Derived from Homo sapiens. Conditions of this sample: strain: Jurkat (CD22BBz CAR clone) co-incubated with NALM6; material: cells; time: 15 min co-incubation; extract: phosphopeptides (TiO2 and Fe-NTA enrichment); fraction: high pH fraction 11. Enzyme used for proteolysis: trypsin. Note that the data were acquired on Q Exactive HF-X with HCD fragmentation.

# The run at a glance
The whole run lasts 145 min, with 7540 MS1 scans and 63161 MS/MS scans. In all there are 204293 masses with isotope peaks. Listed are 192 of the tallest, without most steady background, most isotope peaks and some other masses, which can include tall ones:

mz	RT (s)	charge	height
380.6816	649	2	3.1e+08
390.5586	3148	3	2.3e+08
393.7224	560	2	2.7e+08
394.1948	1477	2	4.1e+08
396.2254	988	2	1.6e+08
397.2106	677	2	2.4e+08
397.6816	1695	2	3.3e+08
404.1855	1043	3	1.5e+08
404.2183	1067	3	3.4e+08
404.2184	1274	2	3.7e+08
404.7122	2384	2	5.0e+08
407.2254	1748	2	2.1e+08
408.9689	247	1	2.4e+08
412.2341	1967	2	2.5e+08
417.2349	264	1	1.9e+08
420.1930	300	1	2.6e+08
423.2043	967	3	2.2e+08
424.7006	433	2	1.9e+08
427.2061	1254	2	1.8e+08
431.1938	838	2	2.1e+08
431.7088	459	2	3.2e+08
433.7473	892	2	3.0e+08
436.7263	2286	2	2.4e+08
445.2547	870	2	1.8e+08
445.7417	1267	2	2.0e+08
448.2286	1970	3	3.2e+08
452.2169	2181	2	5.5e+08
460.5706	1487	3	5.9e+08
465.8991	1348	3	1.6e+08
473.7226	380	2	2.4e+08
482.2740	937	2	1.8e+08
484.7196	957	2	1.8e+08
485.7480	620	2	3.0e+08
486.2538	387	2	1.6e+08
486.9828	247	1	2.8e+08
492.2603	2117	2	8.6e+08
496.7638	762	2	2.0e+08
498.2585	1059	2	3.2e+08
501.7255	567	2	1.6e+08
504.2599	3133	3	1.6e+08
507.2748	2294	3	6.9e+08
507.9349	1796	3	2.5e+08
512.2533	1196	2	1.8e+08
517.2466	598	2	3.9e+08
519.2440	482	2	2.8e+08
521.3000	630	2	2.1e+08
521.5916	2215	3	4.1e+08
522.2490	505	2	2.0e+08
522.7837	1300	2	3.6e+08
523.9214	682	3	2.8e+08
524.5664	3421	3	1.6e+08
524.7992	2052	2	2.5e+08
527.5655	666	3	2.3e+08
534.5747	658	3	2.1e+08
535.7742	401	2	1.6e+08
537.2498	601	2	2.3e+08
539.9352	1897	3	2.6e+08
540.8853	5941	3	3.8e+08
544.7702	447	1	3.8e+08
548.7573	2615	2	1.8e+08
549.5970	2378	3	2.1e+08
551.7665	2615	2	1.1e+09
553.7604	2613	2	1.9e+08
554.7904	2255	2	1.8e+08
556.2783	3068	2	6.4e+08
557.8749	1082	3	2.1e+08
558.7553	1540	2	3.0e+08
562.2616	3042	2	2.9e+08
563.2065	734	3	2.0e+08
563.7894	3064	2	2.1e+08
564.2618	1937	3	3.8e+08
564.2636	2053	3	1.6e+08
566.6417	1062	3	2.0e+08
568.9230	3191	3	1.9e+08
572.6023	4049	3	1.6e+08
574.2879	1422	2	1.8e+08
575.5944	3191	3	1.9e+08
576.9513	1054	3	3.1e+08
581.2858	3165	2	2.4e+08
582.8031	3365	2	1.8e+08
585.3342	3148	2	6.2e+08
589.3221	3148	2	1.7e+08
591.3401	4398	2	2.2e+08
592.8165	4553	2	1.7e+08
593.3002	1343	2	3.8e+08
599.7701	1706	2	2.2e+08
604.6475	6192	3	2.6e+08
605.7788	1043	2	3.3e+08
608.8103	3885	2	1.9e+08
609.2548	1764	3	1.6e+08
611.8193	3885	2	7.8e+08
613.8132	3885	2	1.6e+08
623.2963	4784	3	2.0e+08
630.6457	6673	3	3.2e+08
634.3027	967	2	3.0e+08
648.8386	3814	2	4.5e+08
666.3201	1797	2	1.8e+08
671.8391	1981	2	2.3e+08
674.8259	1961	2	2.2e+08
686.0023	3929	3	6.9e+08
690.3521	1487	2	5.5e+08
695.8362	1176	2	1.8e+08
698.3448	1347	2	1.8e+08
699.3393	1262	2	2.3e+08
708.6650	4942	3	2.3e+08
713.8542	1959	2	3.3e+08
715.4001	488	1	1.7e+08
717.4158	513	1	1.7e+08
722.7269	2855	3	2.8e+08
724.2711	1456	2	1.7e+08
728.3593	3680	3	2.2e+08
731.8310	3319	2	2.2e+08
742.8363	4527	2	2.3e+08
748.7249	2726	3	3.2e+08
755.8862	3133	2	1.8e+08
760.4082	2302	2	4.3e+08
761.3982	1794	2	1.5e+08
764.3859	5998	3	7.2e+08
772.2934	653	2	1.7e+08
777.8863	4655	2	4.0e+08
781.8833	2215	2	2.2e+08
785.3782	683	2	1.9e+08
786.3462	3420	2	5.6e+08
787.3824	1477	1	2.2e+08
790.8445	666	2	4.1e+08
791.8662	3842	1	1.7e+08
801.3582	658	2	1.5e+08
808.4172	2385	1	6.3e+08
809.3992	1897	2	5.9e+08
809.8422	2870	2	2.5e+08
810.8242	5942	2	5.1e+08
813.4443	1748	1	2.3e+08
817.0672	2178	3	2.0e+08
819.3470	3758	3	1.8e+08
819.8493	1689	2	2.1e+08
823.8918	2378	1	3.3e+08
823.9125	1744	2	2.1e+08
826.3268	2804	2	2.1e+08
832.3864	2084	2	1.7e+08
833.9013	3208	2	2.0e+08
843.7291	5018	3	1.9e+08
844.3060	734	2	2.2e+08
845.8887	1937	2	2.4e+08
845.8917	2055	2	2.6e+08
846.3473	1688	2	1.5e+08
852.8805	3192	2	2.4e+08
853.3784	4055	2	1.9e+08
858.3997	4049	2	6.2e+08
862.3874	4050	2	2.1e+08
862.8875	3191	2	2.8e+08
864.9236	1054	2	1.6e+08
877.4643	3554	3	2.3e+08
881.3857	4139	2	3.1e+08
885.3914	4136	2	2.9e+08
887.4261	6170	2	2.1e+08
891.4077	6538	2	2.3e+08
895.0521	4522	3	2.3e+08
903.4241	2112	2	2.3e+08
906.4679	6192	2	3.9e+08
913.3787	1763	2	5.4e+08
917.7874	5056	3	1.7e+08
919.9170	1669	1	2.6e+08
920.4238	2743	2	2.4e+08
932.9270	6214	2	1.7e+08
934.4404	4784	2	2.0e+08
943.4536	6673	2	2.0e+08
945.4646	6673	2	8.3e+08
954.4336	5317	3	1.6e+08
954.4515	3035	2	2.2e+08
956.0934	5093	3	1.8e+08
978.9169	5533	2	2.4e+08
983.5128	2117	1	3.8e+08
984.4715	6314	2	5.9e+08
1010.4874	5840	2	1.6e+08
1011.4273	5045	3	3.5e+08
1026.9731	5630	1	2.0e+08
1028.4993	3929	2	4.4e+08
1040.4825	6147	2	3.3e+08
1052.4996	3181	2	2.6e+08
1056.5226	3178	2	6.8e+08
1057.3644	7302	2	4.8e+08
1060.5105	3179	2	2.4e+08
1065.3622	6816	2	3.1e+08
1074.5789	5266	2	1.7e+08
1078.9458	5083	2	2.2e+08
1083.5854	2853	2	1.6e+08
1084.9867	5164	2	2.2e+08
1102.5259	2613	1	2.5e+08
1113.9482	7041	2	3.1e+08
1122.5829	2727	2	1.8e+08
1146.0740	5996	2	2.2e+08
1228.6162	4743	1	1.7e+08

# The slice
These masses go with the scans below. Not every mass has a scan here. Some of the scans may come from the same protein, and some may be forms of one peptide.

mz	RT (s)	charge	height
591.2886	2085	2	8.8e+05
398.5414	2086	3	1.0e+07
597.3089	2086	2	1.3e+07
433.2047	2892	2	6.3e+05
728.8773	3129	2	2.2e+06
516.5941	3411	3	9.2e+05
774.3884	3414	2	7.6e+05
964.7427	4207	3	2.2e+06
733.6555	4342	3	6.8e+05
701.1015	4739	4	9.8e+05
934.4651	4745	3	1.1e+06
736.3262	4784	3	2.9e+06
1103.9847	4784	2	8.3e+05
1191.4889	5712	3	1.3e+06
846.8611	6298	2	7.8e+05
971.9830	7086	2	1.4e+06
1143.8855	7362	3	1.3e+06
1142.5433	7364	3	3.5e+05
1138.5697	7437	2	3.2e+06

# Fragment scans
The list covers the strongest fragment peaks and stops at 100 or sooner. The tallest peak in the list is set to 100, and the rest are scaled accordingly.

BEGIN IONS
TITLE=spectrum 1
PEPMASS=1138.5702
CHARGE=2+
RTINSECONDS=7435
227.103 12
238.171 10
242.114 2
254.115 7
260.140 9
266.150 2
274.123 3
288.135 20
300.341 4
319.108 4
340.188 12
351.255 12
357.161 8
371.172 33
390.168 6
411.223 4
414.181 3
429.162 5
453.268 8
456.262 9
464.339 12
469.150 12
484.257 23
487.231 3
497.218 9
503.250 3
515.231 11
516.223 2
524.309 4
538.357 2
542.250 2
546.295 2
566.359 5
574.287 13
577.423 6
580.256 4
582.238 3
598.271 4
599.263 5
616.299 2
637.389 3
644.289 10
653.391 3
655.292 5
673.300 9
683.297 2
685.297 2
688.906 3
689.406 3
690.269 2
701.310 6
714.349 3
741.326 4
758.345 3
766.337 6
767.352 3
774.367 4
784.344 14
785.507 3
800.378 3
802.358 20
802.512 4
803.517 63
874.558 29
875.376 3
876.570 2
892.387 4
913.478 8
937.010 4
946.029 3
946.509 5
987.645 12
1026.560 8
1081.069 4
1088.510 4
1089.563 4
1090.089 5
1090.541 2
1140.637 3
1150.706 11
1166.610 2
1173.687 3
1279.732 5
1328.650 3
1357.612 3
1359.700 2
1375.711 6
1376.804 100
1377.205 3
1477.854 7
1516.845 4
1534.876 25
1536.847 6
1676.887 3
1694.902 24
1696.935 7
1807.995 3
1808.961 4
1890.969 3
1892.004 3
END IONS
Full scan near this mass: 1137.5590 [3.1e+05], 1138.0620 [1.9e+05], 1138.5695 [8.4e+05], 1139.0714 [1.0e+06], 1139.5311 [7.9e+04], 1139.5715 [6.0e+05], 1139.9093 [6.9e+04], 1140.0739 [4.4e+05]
Annotated peaks:
1376.80 → y12
803.52 → y7
371.17 → b3-H3PO4
874.56 → y8
1534.88 → y14
1694.90 → y15
484.26 → b4-H3PO4
802.36 → b7-H3PO4
288.14 → b2
574.29 → PEYLA internal
351.26 → y3
340.19 → PEI internal
469.15 → b3
987.65 → y9
227.10 → PE internal
464.34 → y4
1150.71 → y10
644.29 → b5-H3PO4
238.17 → y2
260.14 → a2
1477.85 → y13
701.31 → b6-H3PO4
390.17 → PEY internal
577.42 → y5
566.36 → PEIIL internal
1279.73 → y11
1516.85 → y14-H2O
319.11 → C(cam)GT internal
411.22 → LAPE internal
653.39 → PEIILS internal
274.12 → LC(cam) internal
785.51 → y7-H2O
582.24 → b4
1676.89 → y15-H2O
503.25 → PEYL internal
689.41 → y12 2+ isotope
1808.00 → y16
946.03 → y17-H3PO4 2+
688.91 → y12 2+
Peptide matches: {"TWT(ph)LC(cam)GTPEYLAPEIILSK(+4)": 0.95}
Source protein: cAMP-dependent protein kinase catalytic subunit alpha (PRKACA, P17612) (or a close relative)

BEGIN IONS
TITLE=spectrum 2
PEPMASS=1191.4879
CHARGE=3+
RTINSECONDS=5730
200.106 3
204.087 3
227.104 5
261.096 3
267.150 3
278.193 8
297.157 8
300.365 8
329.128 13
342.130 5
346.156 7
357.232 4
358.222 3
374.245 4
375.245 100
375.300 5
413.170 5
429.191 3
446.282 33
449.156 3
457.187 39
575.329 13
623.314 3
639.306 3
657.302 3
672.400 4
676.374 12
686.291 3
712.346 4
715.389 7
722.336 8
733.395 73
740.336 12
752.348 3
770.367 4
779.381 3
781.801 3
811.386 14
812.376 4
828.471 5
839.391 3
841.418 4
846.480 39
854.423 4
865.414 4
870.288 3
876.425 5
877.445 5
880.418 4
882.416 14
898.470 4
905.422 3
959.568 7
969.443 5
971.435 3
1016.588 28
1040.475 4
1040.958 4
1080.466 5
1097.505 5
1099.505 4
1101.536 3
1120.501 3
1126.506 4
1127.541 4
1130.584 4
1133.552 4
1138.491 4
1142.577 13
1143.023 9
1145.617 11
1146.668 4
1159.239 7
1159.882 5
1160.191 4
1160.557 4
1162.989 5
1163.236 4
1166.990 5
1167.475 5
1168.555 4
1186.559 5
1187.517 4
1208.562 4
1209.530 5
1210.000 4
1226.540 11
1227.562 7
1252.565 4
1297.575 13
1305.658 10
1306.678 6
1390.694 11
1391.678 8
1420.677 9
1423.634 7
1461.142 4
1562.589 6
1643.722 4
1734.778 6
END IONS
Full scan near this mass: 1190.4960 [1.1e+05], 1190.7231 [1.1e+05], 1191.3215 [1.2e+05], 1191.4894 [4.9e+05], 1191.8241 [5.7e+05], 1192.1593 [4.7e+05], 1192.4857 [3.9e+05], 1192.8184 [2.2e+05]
Annotated peaks:
375.25 → y3
733.40 → y7
846.48 → y8
457.19 → b4
446.28 → y4
1016.59 → y10
882.42 → b9
811.39 → b8
1297.58 → b13
329.13 → b3
575.33 → y5
676.37 → y6
740.34 → b7
1226.54 → b12
1145.62 → y11
1305.66 → y12
1420.68 → y13
278.19 → y2
297.16 → PAQ internal
722.34 → b7-H2O
1423.63 → b15-H3PO4
959.57 → y9
715.39 → y7-H2O
969.44 → b10
1097.51 → b11
828.47 → y8-H2O
1209.53 → b12-NH3
1080.47 → b11-NH3
1461.14 → y28-H3PO4 2+
357.23 → y3-H2O
1643.72 → b17-H3PO4
712.35 → a7
854.42 → a9
429.19 → a4
358.22 → y3-NH3
Peptide matches: {"C(cam)PAQPSVAASQEAGS(ph)GYDS(ph)EDC(cam)EGLLGTEAPPR(+6)": 0.65, "C(cam)PAQPSVAASQEAGSGY(ph)DS(ph)EDC(cam)EGLLGTEAPPR(+6)": 0.20, "C(cam)PAQPSVAASQEAGS(ph)GY(ph)DSEDC(cam)EGLLGTEAPPR(+6)": 0.10}
The doubt is over which residue is modified.
Source protein: BAH and coiled-coil domain-containing protein 1 (BAHCC1, Q9P281)

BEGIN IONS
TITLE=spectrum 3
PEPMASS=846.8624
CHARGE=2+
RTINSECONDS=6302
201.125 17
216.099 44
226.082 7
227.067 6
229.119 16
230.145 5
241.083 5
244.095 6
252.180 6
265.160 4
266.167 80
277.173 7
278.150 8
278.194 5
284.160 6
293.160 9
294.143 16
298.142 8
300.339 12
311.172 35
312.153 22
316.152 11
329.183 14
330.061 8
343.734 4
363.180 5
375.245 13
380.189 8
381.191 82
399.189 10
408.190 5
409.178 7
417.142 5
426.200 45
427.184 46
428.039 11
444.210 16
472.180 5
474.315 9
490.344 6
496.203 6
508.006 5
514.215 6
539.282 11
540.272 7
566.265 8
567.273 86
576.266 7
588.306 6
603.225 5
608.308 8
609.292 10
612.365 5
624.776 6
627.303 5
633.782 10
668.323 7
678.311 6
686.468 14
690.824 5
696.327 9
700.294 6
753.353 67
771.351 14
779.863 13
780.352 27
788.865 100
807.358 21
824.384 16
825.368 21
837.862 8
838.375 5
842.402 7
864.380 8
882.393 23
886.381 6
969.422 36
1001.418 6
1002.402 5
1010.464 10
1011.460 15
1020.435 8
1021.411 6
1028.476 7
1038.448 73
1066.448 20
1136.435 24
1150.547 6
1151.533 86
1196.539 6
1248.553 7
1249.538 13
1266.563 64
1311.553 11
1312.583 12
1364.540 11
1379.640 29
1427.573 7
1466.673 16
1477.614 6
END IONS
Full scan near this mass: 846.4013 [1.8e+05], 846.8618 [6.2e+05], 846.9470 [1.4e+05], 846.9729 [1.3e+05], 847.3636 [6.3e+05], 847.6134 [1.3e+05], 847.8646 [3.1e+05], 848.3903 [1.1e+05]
Annotated peaks:
1151.53 → y9-H3PO4
567.27 → y4
381.19 → y3
266.17 → y2
1038.45 → y8-H3PO4
753.35 → y5
1266.56 → y10-H3PO4
427.18 → b4-NH3
426.20 → b4-H2O
216.10 → b2
969.42 → y7
311.17 → b3-H2O
1379.64 → y11-H3PO4
1136.44 → y8
882.39 → y6
312.15 → b3-NH3
201.13 → SL internal
229.12 → LD internal
444.21 → b4
1466.67 → y12-H3PO4
329.18 → b3
539.28 → b5-H2O
316.15 → SLD internal
1364.54 → y10
633.78 → y10-H3PO4 2+
837.86 → parent-H2O 2+
298.14 → SLD-H2O internal
864.38 → y6-H2O
576.27 → y9-H3PO4 2+
842.40 → b8-H3PO4
1427.57 → b11
540.27 → b5-NH3
1028.48 → b9-H3PO4
1477.61 → y11
603.23 → WWDD internal
417.14 → WDD internal
363.18 → y3-H2O
Peptide matches: {"QSLDLS(ph)SEWWDDK(+4)": 0.90, "QSLDLSS(ph)EWWDDK(+4)": 0.10}
The doubt is over which residue is modified.
Source protein: Breast cancer metastasis-suppressor 1 (BRMS1, Q9HCU9)

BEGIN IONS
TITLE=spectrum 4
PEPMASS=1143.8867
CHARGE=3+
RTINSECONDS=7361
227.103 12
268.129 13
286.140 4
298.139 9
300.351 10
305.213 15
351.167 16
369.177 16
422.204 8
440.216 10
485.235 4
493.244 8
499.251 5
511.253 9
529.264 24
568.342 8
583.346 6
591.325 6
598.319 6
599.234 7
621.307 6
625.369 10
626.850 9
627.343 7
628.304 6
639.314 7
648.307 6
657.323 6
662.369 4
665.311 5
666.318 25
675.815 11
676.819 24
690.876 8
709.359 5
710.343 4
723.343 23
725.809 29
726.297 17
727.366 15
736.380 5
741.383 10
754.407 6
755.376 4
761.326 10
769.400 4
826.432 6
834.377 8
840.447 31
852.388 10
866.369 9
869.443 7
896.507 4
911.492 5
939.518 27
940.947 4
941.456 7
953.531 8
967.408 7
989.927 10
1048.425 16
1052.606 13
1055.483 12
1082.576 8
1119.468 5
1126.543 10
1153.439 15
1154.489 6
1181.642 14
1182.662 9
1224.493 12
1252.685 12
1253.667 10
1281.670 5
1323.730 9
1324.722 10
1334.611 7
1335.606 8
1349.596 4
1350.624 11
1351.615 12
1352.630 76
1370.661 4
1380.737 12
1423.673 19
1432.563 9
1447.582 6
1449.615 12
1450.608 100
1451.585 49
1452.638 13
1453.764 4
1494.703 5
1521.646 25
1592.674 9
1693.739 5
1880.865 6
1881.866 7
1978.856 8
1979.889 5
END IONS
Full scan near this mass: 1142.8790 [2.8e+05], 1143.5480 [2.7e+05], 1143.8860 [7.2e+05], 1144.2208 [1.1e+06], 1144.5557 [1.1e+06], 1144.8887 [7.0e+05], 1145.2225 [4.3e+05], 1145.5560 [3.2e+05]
Annotated peaks:
1450.61 → y14
1352.63 → y14-H3PO4
840.45 → b9
725.81 → y14 2+
939.52 → b10
1521.65 → y15
666.32 → y6
529.26 → PTSTAA internal
676.82 → y14-H3PO4 2+
723.34 → y7
1423.67 → y15-H3PO4
369.18 → AAPE internal
727.37 → b8
305.21 → y3
1181.64 → b12
268.13 → PTS-H2O internal
1052.61 → b11
1380.74 → b15
1224.49 → y12
227.10 → PE internal
1252.69 → b13
1055.48 → y11-H3PO4
1126.54 → y12-H3PO4
852.39 → y8
1324.72 → b14 isotope
989.93 → y20 2+
761.33 → y15 2+
625.37 → y7-H3PO4
1323.73 → b14
298.14 → APE internal
1592.67 → y16
1978.86 → y20
568.34 → y6-H3PO4
834.38 → y8-H2O
1881.87 → y20-H3PO4 isotope
941.46 → y20-H3PO4 2+ isotope
599.23 → PEAGED internal
967.41 → y9
869.44 → y9-H3PO4
598.32 → b7
1880.87 → y20-H3PO4
754.41 → y8-H3PO4
648.31 → y6-H2O
1494.70 → y16-H3PO4
709.36 → b8-H2O
1693.74 → y17
940.95 → y20-H3PO4 2+
286.14 → PTS internal
485.24 → b6
Peptide matches: {"VAGEGALELVLEAAGAPTSTAAPEAGEDEGPPS(ph)PGK(+4)": 0.99}
Source protein: DNL-type zinc finger protein (DNLZ, Q5SXM8)

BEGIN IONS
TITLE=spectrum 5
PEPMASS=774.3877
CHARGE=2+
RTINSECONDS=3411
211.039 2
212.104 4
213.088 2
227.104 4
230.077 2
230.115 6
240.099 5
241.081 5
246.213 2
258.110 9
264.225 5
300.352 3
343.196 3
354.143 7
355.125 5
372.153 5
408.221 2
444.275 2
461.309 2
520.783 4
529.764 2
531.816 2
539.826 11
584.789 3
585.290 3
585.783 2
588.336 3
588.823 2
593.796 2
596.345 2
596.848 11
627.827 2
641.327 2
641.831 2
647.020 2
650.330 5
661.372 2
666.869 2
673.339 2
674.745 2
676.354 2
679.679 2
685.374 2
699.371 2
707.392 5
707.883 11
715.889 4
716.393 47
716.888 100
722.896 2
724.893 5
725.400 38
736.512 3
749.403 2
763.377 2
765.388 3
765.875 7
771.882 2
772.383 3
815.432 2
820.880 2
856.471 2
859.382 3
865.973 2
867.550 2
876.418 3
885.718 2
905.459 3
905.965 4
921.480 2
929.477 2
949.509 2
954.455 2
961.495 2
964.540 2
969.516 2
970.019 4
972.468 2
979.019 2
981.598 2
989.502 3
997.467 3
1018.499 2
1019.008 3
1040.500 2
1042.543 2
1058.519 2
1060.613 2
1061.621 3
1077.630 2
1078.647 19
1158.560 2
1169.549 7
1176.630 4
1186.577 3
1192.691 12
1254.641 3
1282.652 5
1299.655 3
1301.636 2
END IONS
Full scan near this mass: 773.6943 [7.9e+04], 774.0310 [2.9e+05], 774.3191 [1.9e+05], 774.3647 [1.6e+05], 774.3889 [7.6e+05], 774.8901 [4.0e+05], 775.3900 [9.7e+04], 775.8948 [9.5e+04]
Annotated peaks:
725.40 → parent-H3PO4 2+
1078.65 → y9-H3PO4
1192.69 → y10-H3PO4
596.85 → y10-H3PO4 2+
539.83 → y9-H3PO4 2+
258.11 → b2
765.88 → parent-NH3 2+
354.14 → b3-H2O
230.12 → a2
241.08 → b2-NH3
240.10 → b2-H2O
264.23 → y2
650.33 → b11-H3PO4 2+
372.15 → b3
355.13 → b3-NH3
1176.63 → y9
989.50 → b8
859.38 → b7-NH3
765.39 → parent-H2O 2+
1186.58 → b10-H3PO4
736.51 → y6-H3PO4
1299.66 → b11-H3PO4
876.42 → b7
661.37 → y11-H3PO4 2+
1058.52 → b9-H3PO4
461.31 → y4-H3PO4
867.55 → y7-H3PO4
972.47 → b8-NH3
588.82 → y9 2+
593.80 → b10-H3PO4 2+
246.21 → y2-H2O
529.76 → b9-H3PO4 2+
981.60 → y8-H3PO4
Peptide matches: {"QENPNMR(+6)LS(ph)QLK(+4)": 0.99}
Source protein: Coiled-coil domain-containing protein 124 (CCDC124, Q96CT7)

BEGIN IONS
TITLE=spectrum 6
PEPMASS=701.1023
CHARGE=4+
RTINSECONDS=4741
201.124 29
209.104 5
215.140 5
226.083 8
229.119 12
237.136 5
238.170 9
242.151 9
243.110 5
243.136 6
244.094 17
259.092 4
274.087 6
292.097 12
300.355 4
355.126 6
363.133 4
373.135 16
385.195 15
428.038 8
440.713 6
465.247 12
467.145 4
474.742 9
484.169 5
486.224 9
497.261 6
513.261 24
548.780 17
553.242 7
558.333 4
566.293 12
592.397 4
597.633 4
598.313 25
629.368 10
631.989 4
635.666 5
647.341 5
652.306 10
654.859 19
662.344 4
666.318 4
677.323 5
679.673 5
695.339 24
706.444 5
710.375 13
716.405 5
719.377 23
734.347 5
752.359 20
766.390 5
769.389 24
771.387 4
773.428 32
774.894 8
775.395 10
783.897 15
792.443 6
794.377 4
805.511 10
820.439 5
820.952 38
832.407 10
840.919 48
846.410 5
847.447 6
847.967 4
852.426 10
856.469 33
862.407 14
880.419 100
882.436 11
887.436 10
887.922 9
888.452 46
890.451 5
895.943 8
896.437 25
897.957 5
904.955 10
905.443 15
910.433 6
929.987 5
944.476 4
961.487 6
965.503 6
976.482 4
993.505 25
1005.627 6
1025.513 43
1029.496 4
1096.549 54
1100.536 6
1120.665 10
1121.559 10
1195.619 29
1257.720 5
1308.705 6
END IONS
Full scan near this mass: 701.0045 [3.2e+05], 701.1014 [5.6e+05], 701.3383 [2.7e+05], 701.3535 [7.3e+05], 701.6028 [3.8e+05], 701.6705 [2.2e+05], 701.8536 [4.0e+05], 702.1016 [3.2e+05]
Annotated peaks:
880.42 → b8
1096.55 → y10
840.92 → y15 2+
888.45 → y8
1025.51 → y9
773.43 → y7
201.12 → a2
1195.62 → y11
993.51 → b9
598.31 → y11 2+
896.44 → y16-NH3 2+
513.26 → y9 2+
695.34 → b6
719.38 → y13 2+
752.36 → b7
654.86 → y12 2+
548.78 → y10 2+
244.09 → NE internal
373.14 → NEE internal
783.90 → y14 2+
862.41 → b8-H2O
710.38 → y13-H2O 2+
229.12 → b2
465.25 → b4
566.29 → b5
852.43 → a8
1121.56 → b10
904.96 → y16 2+
629.37 → y5
832.41 → y15-NH3 2+
775.40 → y14-H2O 2+ isotope
242.15 → QL internal
486.22 → NEEI internal
774.89 → y14-H2O 2+
226.08 → NE-H2O internal
895.94 → y16-H2O 2+
961.49 → y17 2+
355.13 → NEE-H2O internal
965.50 → a9
440.71 → b8 2+
243.14 → EI internal
1308.71 → y12
497.26 → b9 2+
677.32 → b6-H2O
243.11 → QN internal
215.14 → EI-CO internal
209.10 → AH internal
734.35 → b7-H2O
237.14 → VH internal
716.41 → y6
976.48 → b9-NH3
558.33 → y4
259.09 → EE internal
Peptide matches: {"DLVHTEGQLQNEEIVAHDGSATYLR(+6)": 0.99}
Source protein: Intraflagellar transport protein 25 homolog (IFT25, Q9Y547)

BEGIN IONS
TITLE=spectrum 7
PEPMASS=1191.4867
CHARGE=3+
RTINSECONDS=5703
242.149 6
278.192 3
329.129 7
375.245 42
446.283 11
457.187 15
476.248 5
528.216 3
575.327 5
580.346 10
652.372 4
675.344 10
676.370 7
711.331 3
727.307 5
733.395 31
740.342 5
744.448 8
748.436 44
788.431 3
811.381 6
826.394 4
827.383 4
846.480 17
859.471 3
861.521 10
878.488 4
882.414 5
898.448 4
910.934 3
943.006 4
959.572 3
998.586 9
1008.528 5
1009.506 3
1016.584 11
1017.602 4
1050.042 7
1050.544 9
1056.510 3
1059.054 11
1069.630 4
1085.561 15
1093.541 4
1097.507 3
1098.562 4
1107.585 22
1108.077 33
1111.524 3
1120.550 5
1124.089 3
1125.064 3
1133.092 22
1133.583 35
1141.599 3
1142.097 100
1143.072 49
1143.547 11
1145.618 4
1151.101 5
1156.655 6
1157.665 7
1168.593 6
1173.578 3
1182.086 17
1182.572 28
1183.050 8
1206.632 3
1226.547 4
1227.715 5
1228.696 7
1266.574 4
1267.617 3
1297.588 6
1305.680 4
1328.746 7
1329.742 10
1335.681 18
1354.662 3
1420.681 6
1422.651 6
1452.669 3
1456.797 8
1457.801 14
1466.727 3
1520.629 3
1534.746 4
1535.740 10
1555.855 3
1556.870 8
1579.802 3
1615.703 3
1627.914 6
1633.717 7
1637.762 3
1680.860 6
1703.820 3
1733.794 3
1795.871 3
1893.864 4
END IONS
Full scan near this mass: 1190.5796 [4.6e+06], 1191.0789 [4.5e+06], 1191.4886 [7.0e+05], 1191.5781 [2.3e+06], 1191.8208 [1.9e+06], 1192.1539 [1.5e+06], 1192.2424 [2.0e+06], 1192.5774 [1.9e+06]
Annotated peaks:
375.25 → y3
733.40 → y7
846.48 → y8
457.19 → b4
446.28 → y4
1016.58 → y10
329.13 → b3
676.37 → y6
1297.59 → b13
242.15 → VAA internal
1420.68 → y13
811.38 → b8
740.34 → b7
882.41 → b9
575.33 → y5
1145.62 → y11
1226.55 → b12
1097.51 → b11
959.57 → y9
278.19 → y2
Peptide matches: {"C(cam)PAQPSVAASQEAGS(ph)GYDS(ph)EDC(cam)EGLLGTEAPPR(+6)": 0.75, "C(cam)PAQPSVAASQEAGSGY(ph)DS(ph)EDC(cam)EGLLGTEAPPR(+6)": 0.15, "C(cam)PAQPSVAASQEAGS(ph)GY(ph)DSEDC(cam)EGLLGTEAPPR(+6)": 0.10}
The doubt is over which residue is modified.
Source protein: BAH and coiled-coil domain-containing protein 1 (BAHCC1, Q9P281)

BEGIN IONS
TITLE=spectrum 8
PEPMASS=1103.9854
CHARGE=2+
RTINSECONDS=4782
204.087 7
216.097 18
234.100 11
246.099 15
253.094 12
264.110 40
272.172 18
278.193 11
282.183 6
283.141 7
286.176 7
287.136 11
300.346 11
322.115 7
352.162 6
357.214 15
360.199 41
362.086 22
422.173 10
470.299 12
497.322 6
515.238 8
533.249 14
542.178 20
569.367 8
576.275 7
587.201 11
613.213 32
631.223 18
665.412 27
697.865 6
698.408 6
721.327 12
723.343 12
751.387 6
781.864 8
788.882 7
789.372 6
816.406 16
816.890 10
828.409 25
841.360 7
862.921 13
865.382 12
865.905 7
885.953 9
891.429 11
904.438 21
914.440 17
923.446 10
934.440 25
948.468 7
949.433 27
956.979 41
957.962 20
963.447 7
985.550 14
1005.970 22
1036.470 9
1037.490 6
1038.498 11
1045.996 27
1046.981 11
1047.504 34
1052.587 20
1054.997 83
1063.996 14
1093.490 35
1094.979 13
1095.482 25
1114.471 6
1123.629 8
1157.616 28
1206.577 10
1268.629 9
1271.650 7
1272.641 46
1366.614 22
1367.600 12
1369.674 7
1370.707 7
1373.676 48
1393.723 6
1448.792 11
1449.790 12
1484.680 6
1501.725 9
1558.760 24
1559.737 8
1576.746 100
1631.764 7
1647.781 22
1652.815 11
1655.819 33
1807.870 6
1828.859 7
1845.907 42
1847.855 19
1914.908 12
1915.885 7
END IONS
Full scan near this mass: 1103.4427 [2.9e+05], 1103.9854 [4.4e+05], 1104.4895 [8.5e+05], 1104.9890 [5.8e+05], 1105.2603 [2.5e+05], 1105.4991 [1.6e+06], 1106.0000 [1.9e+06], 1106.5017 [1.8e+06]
Annotated peaks:
1576.75 → y14
1055.00 → parent-H3PO4 2+
360.20 → y3
264.11 → b3-H3PO4
1093.49 → y10
613.21 → b6-H2O
949.43 → y8
1095.48 → parent-NH3 2+
1647.78 → y15
362.09 → b3
1366.61 → y12
542.18 → b5-H2O
957.96 → y18-H3PO4 2+
631.22 → b6
914.44 → y17-H2O 2+
533.25 → b6-H3PO4
1094.98 → parent-H2O 2+
723.34 → y6
1914.91 → y18-H3PO4
923.45 → y17 2+
1206.58 → y11
1036.47 → y9
788.88 → y14 2+
865.91 → y16-H2O 2+
841.36 → b8
576.28 → y5
1828.86 → y17-NH3
1114.47 → b10
282.18 → API internal
Peptide matches: {"HGS(ph)PTAPIC(cam)LGSPEFTDQGR": 0.99}
Source protein: Pleckstrin homology domain-containing family A member 7 (PLEKHA7, Q6IQ23)

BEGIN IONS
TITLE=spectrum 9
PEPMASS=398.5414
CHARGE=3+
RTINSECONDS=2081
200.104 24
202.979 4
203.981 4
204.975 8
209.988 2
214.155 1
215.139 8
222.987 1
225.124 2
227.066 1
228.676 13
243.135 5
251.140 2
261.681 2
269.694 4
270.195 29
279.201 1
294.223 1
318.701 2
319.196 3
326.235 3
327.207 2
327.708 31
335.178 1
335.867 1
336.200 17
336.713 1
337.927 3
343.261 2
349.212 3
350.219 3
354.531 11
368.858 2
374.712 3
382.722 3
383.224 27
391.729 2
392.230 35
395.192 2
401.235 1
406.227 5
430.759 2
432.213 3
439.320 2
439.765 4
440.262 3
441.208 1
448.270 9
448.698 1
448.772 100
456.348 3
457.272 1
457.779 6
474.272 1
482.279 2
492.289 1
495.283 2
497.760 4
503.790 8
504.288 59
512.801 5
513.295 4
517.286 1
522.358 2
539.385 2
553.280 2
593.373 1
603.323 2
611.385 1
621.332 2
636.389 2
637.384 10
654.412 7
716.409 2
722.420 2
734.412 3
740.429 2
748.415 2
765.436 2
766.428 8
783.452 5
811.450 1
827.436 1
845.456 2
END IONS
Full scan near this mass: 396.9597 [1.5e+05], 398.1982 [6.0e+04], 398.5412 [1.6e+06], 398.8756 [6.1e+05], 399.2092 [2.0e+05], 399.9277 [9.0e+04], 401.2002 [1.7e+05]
Annotated peaks:
448.77 → y7-H3PO4 2+
392.23 → y6-H3PO4 2+
327.71 → y5-H3PO4 2+
270.20 → y4-H3PO4 2+
200.10 → b2
228.68 → y3 2+
215.14 → IE-CO internal
654.41 → y5-H3PO4
783.45 → y6-H3PO4
512.80 → y8-H3PO4 2+
243.14 → IE internal
497.76 → y7 2+
326.24 → y2-NH3
432.21 → y6-H2O 2+
456.35 → y3
539.39 → y4-H3PO4
225.12 → IE-H2O internal
553.28 → y8-NH3 2+
439.32 → y3-NH3
343.26 → y2
Peptide matches: {"AQIEDT(ph)LR(+6)R(+6)": 0.99}
Source protein: Coiled-coil domain-containing protein 124 (CCDC124, Q96CT7)

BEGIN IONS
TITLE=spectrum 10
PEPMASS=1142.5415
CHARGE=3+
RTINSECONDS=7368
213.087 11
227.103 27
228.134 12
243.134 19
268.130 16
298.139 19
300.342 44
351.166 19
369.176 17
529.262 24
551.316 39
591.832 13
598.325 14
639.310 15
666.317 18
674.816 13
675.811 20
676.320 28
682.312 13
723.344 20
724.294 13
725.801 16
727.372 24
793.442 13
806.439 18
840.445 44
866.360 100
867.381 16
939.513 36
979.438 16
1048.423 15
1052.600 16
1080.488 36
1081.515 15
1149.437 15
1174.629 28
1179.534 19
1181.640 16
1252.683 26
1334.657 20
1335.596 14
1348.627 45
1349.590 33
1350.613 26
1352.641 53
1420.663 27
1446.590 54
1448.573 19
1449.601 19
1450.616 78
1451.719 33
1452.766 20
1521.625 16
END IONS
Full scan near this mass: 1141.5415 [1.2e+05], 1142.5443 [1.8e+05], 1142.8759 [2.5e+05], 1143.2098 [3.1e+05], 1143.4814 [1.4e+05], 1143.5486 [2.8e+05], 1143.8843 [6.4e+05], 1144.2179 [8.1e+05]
Against scan 4, this peptide measures about 4.04 Da lighter. Recurring here: scan 4's b7, b8, b9, b10, b11, b12 and b13. Moved by the same mass: scan 4's y14 to 1446.59.
Annotated peaks:
1446.59 → y14
1348.63 → y14-H3PO4
840.45 → b9
939.51 → b10
1252.68 → b13
529.26 → PTSTAA internal
727.37 → b8
298.14 → APE internal
369.18 → AAPE internal
1052.60 → b11
1181.64 → b12
1149.44 → y11
598.33 → b7
674.82 → y14-H3PO4 2+
228.13 → b3
Peptide matches: {"VAGEGALELVLEAAGAPTSTAAPEAGEDEGPPS(ph)PGK": 0.90}
Source protein: DNL-type zinc finger protein (DNLZ, Q5SXM8)

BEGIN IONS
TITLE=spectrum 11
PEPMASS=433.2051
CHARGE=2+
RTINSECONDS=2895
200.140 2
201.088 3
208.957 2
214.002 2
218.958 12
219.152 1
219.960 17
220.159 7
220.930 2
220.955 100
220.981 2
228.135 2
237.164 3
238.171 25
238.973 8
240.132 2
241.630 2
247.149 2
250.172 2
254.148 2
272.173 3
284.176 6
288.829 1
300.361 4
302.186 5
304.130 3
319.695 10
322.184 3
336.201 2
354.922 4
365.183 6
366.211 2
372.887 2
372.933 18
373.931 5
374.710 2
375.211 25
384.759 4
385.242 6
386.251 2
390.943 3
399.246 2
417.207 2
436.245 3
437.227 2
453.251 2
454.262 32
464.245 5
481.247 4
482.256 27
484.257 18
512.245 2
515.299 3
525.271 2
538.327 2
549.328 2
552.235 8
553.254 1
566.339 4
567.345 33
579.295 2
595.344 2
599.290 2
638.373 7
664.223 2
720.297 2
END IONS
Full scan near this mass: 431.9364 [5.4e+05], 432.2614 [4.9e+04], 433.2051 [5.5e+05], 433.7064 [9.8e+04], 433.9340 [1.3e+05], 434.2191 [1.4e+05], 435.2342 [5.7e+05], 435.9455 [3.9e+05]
Annotated peaks:
567.35 → y5-H3PO4
454.26 → y4-H3PO4
238.17 → y2
319.70 → y6-H3PO4 2+
552.24 → y4
638.37 → y6-H3PO4
220.16 → y2-H2O
385.24 → y3
284.18 → y5-H3PO4 2+
201.09 → b2
Peptide matches: {"EALS(ph)FSK(+4)": 0.98}
Source protein: BAH and coiled-coil domain-containing protein 1 (BAHCC1, Q9P281)

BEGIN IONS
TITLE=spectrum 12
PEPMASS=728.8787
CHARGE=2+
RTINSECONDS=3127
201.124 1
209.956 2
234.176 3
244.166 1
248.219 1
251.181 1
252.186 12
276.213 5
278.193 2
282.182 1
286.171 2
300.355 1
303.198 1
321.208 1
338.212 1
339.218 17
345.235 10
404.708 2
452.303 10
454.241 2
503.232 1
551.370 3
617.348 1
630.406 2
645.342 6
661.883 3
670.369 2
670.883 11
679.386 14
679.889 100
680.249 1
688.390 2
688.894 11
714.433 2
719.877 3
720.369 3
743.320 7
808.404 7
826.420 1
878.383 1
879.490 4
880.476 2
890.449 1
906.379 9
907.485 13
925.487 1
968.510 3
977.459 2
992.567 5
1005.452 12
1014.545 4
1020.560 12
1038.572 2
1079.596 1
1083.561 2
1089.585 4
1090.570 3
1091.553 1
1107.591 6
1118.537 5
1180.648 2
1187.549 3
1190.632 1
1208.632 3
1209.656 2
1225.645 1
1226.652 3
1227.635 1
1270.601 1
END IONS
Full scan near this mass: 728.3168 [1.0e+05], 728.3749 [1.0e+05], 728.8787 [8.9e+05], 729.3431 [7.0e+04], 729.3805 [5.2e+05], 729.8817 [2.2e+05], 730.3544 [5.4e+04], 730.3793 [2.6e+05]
Annotated peaks:
679.89 → parent-H3PO4 2+
339.22 → y3
252.19 → y2
1005.45 → b8
1020.56 → b9-H3PO4
345.24 → b3-H3PO4
452.30 → y4
906.38 → b7
743.32 → b6
808.40 → b7-H3PO4
645.34 → b6-H3PO4
1107.59 → b10-H3PO4
1118.54 → b9
276.21 → b2
1014.55 → y9
1208.63 → b11-H3PO4
234.18 → y2-H2O
719.88 → parent-H2O 2+
1187.55 → b10-H2O
720.37 → parent-NH3 2+
551.37 → y5
977.46 → a8
454.24 → b8-H3PO4 2+
404.71 → b7-H3PO4 2+
1083.56 → y10-H3PO4
714.43 → y6
503.23 → b8 2+
201.12 → LS internal
321.21 → y3-H2O
248.22 → a2
878.38 → a7
Peptide matches: {"R(+6)LS(ph)GNEYVLSTK(+4)": 0.99}
Source protein: High affinity cAMP-specific and IBMX-insensitive 3',5'-cyclic phosphodiesterase 8A (PDE8A, O60658)

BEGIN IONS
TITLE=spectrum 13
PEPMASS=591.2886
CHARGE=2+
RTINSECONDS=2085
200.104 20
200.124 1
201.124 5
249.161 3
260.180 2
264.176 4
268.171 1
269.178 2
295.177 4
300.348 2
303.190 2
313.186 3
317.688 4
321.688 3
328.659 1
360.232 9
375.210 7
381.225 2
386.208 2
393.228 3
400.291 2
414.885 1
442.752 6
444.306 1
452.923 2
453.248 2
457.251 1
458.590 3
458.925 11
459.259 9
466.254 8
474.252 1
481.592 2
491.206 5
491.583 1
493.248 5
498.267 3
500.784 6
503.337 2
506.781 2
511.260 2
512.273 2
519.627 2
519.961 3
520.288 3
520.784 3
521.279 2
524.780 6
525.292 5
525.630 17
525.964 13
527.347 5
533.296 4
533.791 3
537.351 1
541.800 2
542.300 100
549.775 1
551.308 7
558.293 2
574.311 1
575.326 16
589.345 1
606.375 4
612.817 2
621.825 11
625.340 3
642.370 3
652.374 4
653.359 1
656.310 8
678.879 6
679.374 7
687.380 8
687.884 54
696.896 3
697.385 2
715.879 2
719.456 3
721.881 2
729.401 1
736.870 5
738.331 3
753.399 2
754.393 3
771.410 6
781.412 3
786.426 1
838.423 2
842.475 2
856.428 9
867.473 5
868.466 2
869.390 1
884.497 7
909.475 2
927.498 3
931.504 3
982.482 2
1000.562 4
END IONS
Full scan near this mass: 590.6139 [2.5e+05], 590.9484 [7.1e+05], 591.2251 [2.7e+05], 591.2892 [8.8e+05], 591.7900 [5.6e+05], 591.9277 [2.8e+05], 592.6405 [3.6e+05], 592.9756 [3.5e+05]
Annotated peaks:
542.30 → parent-H3PO4 2+
200.10 → b2
884.50 → y7-H3PO4
771.41 → y6-H3PO4
442.75 → y7-H3PO4 2+
527.35 → y4-H3PO4
264.18 → y4-H3PO4 2+
295.18 → b3-H2O
642.37 → y5-H3PO4
321.69 → y5-H3PO4 2+
313.19 → b3
506.78 → y8-H3PO4 2+
909.48 → b8-H3PO4
982.48 → y7
386.21 → y6-H3PO4 2+
869.39 → y6
444.31 → y3
Peptide matches: {"AQIEDT(ph)LRR": 0.99}
Source protein: Coiled-coil domain-containing protein 124 (CCDC124, Q96CT7)

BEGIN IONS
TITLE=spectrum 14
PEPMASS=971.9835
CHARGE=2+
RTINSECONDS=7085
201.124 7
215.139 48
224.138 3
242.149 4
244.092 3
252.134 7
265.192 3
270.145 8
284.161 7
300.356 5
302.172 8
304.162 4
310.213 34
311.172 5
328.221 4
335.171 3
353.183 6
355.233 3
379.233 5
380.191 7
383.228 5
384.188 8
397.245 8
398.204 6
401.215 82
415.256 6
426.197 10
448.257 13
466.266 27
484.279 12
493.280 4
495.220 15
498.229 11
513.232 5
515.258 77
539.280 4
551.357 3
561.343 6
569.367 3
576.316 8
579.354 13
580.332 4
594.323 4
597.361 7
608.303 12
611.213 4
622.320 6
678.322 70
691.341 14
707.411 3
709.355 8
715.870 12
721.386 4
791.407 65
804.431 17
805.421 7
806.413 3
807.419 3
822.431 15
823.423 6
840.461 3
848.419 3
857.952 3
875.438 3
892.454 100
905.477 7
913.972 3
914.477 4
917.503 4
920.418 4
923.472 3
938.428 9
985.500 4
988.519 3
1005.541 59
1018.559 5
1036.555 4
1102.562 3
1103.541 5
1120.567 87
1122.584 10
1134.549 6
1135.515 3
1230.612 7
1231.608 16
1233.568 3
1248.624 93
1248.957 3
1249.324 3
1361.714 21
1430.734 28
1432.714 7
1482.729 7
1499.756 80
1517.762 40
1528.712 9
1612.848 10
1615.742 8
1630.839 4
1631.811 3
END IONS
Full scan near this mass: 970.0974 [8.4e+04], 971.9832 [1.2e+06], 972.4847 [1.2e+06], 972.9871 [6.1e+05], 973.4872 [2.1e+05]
Annotated peaks:
892.45 → y7
1248.62 → y10
1120.57 → y9
401.22 → y3
515.26 → y4
678.32 → y5
791.41 → y6
1005.54 → y8
215.14 → b2
1517.76 → y13-H3PO4
310.21 → b3-H2O
1430.73 → y12-H3PO4
1361.71 → y11
1231.61 → y10-NH3
715.87 → y12-H3PO4 2+
484.28 → b5-H3PO4
498.23 → y4-NH3
1528.71 → y12
938.43 → b8
397.25 → b4-H2O
302.17 → TIS internal
384.19 → y3-NH3
1615.74 → y13
1230.61 → y10-H2O
597.36 → b6-H3PO4
284.16 → TIS-H2O internal
201.12 → IS internal
1134.55 → b10-H2O
415.26 → b4
1103.54 → y9-NH3
304.16 → y2
920.42 → b8-H2O
1630.84 → y14-H3PO4
242.15 → LQ internal
328.22 → b3
244.09 → QD internal
988.52 → y8-NH3
1102.56 → y9-H2O
Peptide matches: {"ITISS(ph)LQDLTLYNPER": 0.99}
Source protein: Insulin-like growth factor 2 mRNA-binding protein 1 (IGF2BP1, Q9NZI8)

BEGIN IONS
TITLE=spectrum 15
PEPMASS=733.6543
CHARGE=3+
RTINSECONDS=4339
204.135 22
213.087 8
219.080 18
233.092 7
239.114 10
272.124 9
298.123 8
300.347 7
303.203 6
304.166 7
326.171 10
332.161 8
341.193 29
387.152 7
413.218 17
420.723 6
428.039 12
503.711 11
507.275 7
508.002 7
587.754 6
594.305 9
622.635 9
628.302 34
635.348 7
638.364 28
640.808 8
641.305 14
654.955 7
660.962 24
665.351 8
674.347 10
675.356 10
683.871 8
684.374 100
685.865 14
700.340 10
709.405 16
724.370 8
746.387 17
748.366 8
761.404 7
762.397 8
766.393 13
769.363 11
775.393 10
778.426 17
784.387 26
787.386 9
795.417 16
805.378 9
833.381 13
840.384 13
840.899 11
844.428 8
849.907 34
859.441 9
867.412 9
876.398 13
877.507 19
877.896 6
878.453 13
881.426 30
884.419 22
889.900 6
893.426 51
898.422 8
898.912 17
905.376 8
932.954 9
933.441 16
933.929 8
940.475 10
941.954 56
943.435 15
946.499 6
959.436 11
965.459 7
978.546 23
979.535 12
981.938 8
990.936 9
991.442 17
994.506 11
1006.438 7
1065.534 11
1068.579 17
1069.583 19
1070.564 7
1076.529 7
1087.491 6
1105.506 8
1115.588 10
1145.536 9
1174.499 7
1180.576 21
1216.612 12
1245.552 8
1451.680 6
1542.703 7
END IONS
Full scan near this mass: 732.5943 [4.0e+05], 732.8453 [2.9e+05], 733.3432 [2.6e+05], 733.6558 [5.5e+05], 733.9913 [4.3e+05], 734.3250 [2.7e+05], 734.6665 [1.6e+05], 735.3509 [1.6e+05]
Annotated peaks:
941.95 → y18-H3PO4 2+
893.43 → y17-H3PO4 2+
849.91 → y16-H3PO4 2+
341.19 → y3
638.36 → y6
784.39 → y15-H3PO4 2+
660.96 → y18 3+
978.55 → y10-H3PO4
204.14 → y2
219.08 → b2
991.44 → y18 2+ isotope
898.91 → y16 2+
778.43 → y8-H3PO4
709.41 → y7
833.38 → y15 2+
876.40 → y8
674.35 → y13-H3PO4 2+
1115.59 → y11-H3PO4
990.94 → y18 2+
981.94 → y18-H2O 2+
298.12 → b3-H2O
1076.53 → y10
889.90 → y16-H2O 2+
Peptide matches: {"SMPSMGYMTHTVS(ph)APSLHGK": 0.98}
Source protein: Pleckstrin homology domain-containing family A member 7 (PLEKHA7, Q6IQ23)

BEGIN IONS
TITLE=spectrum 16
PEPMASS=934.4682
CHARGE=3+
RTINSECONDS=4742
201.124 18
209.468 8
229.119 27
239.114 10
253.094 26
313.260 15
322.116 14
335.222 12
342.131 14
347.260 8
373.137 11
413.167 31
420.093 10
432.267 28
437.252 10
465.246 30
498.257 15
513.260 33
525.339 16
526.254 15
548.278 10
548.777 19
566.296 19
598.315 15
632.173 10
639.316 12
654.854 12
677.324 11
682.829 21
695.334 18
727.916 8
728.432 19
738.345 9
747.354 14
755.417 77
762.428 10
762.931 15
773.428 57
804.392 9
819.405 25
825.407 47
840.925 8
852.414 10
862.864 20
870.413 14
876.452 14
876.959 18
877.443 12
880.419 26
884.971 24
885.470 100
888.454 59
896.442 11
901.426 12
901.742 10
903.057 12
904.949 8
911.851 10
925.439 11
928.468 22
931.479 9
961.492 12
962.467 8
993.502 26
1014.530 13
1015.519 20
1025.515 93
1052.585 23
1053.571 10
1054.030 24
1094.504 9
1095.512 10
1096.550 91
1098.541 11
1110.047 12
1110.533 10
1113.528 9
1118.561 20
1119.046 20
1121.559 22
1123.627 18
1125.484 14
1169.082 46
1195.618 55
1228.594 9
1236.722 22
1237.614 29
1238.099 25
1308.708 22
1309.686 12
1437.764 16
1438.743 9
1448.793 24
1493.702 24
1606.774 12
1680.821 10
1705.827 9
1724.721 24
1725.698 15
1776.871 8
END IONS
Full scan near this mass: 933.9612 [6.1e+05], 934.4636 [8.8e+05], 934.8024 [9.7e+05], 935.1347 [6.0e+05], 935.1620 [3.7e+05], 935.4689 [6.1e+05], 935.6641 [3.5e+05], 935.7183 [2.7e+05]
The same neutral mass as scan 6, in a different charge state and at about the same time. Shared peaks include that scan's y10 2+, y11, y11 2+, y12, y12 2+, y15 2+, y16 2+ and y17 2+.
Annotated peaks:
1025.52 → y9
1096.55 → y10
755.42 → y7-H2O
888.45 → y8
773.43 → y7
1195.62 → y11
825.41 → y22 3+
1169.08 → y21 2+
513.26 → y9 2+
465.25 → b4
1237.61 → y22 2+
229.12 → b2
880.42 → b8
993.50 → b9
253.09 → HD internal
1054.03 → y19 2+
1493.70 → b13
928.47 → parent-H2O 3+
1121.56 → b10
1308.71 → y12
682.83 → b12 2+
1118.56 → y20 2+
548.78 → y10 2+
566.30 → b5
201.12 → a2
695.33 → b6
1437.76 → y13
598.32 → y11 2+
747.35 → b13 2+
961.49 → y17 2+
654.85 → y12 2+
1606.77 → b14
1110.05 → y20-NH3 2+
896.44 → y16-NH3 2+
677.32 → b6-H2O
373.14 → NEE internal
1680.82 → y15
239.11 → HT internal
437.25 → a4
548.28 → b5-H2O
1705.83 → b15
738.35 → b13-H2O 2+
1113.53 → b21-H2O 2+
1228.59 → y22-H2O 2+
840.93 → y15 2+
904.95 → y16 2+
1776.87 → b16
Peptide matches: {"DLVHTEGQLQNEEIVAHDGSATYLR(+6)": 0.99}
Source protein: Intraflagellar transport protein 25 homolog (IFT25, Q9Y547)

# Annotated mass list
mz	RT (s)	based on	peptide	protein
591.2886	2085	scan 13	AQIEDT(ph)LRR	CCDC124
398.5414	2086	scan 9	AQIEDT(ph)LR(+6)R(+6)	CCDC124
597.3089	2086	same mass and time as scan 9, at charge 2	AQIEDT(ph)LR(+6)R(+6)	CCDC124
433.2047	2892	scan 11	EALS(ph)FSK(+4)	BAHCC1
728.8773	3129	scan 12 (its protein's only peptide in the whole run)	R(+6)LS(ph)GNEYVLSTK(+4)	PDE8A (rests on one peptide)
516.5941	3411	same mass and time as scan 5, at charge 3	QENPNMR(+6)LS(ph)QLK(+4)	CCDC124
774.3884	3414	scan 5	QENPNMR(+6)LS(ph)QLK(+4)	CCDC124
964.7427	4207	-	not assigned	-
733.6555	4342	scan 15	SMPSMGYMTHTVS(ph)APSLHGK	PLEKHA7
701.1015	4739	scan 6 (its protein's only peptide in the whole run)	DLVHTEGQLQNEEIVAHDGSATYLR(+6)	IFT25 (rests on one peptide)
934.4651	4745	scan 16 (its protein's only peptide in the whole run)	DLVHTEGQLQNEEIVAHDGSATYLR(+6)	IFT25 (rests on one peptide)
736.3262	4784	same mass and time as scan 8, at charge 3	HGS(ph)PTAPIC(cam)LGSPEFTDQGR	PLEKHA7
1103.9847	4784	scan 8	HGS(ph)PTAPIC(cam)LGSPEFTDQGR	PLEKHA7
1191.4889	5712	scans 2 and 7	C(cam)PAQPSVAASQEAGS(ph)GYDS(ph)EDC(cam)EGLLGTEAPPR(+6) (site uncertain)	BAHCC1
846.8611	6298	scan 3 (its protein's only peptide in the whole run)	QSLDLS(ph)SEWWDDK(+4) (site uncertain)	BRMS1 (rests on one peptide)
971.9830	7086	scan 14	ITISS(ph)LQDLTLYNPER	IGF2BP1
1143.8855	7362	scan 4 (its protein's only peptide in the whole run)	VAGEGALELVLEAAGAPTSTAAPEAGEDEGPPS(ph)PGK(+4)	DNLZ (rests on one peptide)
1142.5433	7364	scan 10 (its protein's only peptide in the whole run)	VAGEGALELVLEAAGAPTSTAAPEAGEDEGPPS(ph)PGK	DNLZ (rests on one peptide)
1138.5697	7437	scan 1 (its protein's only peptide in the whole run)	TWT(ph)LC(cam)GTPEYLAPEIILSK(+4)	PRKACA (or a close relative) (rests on one peptide)

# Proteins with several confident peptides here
- Scans 2, 7 and 11: 2 peptides of BAH and coiled-coil domain-containing protein 1 (BAHCC1, Q9P281). These scans cover residues 1638-1670 and 2449-2455 of its 2639 residues.
- Scans 5, 9 and 13: 2 peptides of Coiled-coil domain-containing protein 124 (CCDC124, Q96CT7). These scans cover residues 98-106 and 186-197 of its 223 residues.
- Scans 8 and 15: 2 peptides of Pleckstrin homology domain-containing family A member 7 (PLEKHA7, Q6IQ23). These scans cover residues 534-553 and 631-650 of its 1121 residues.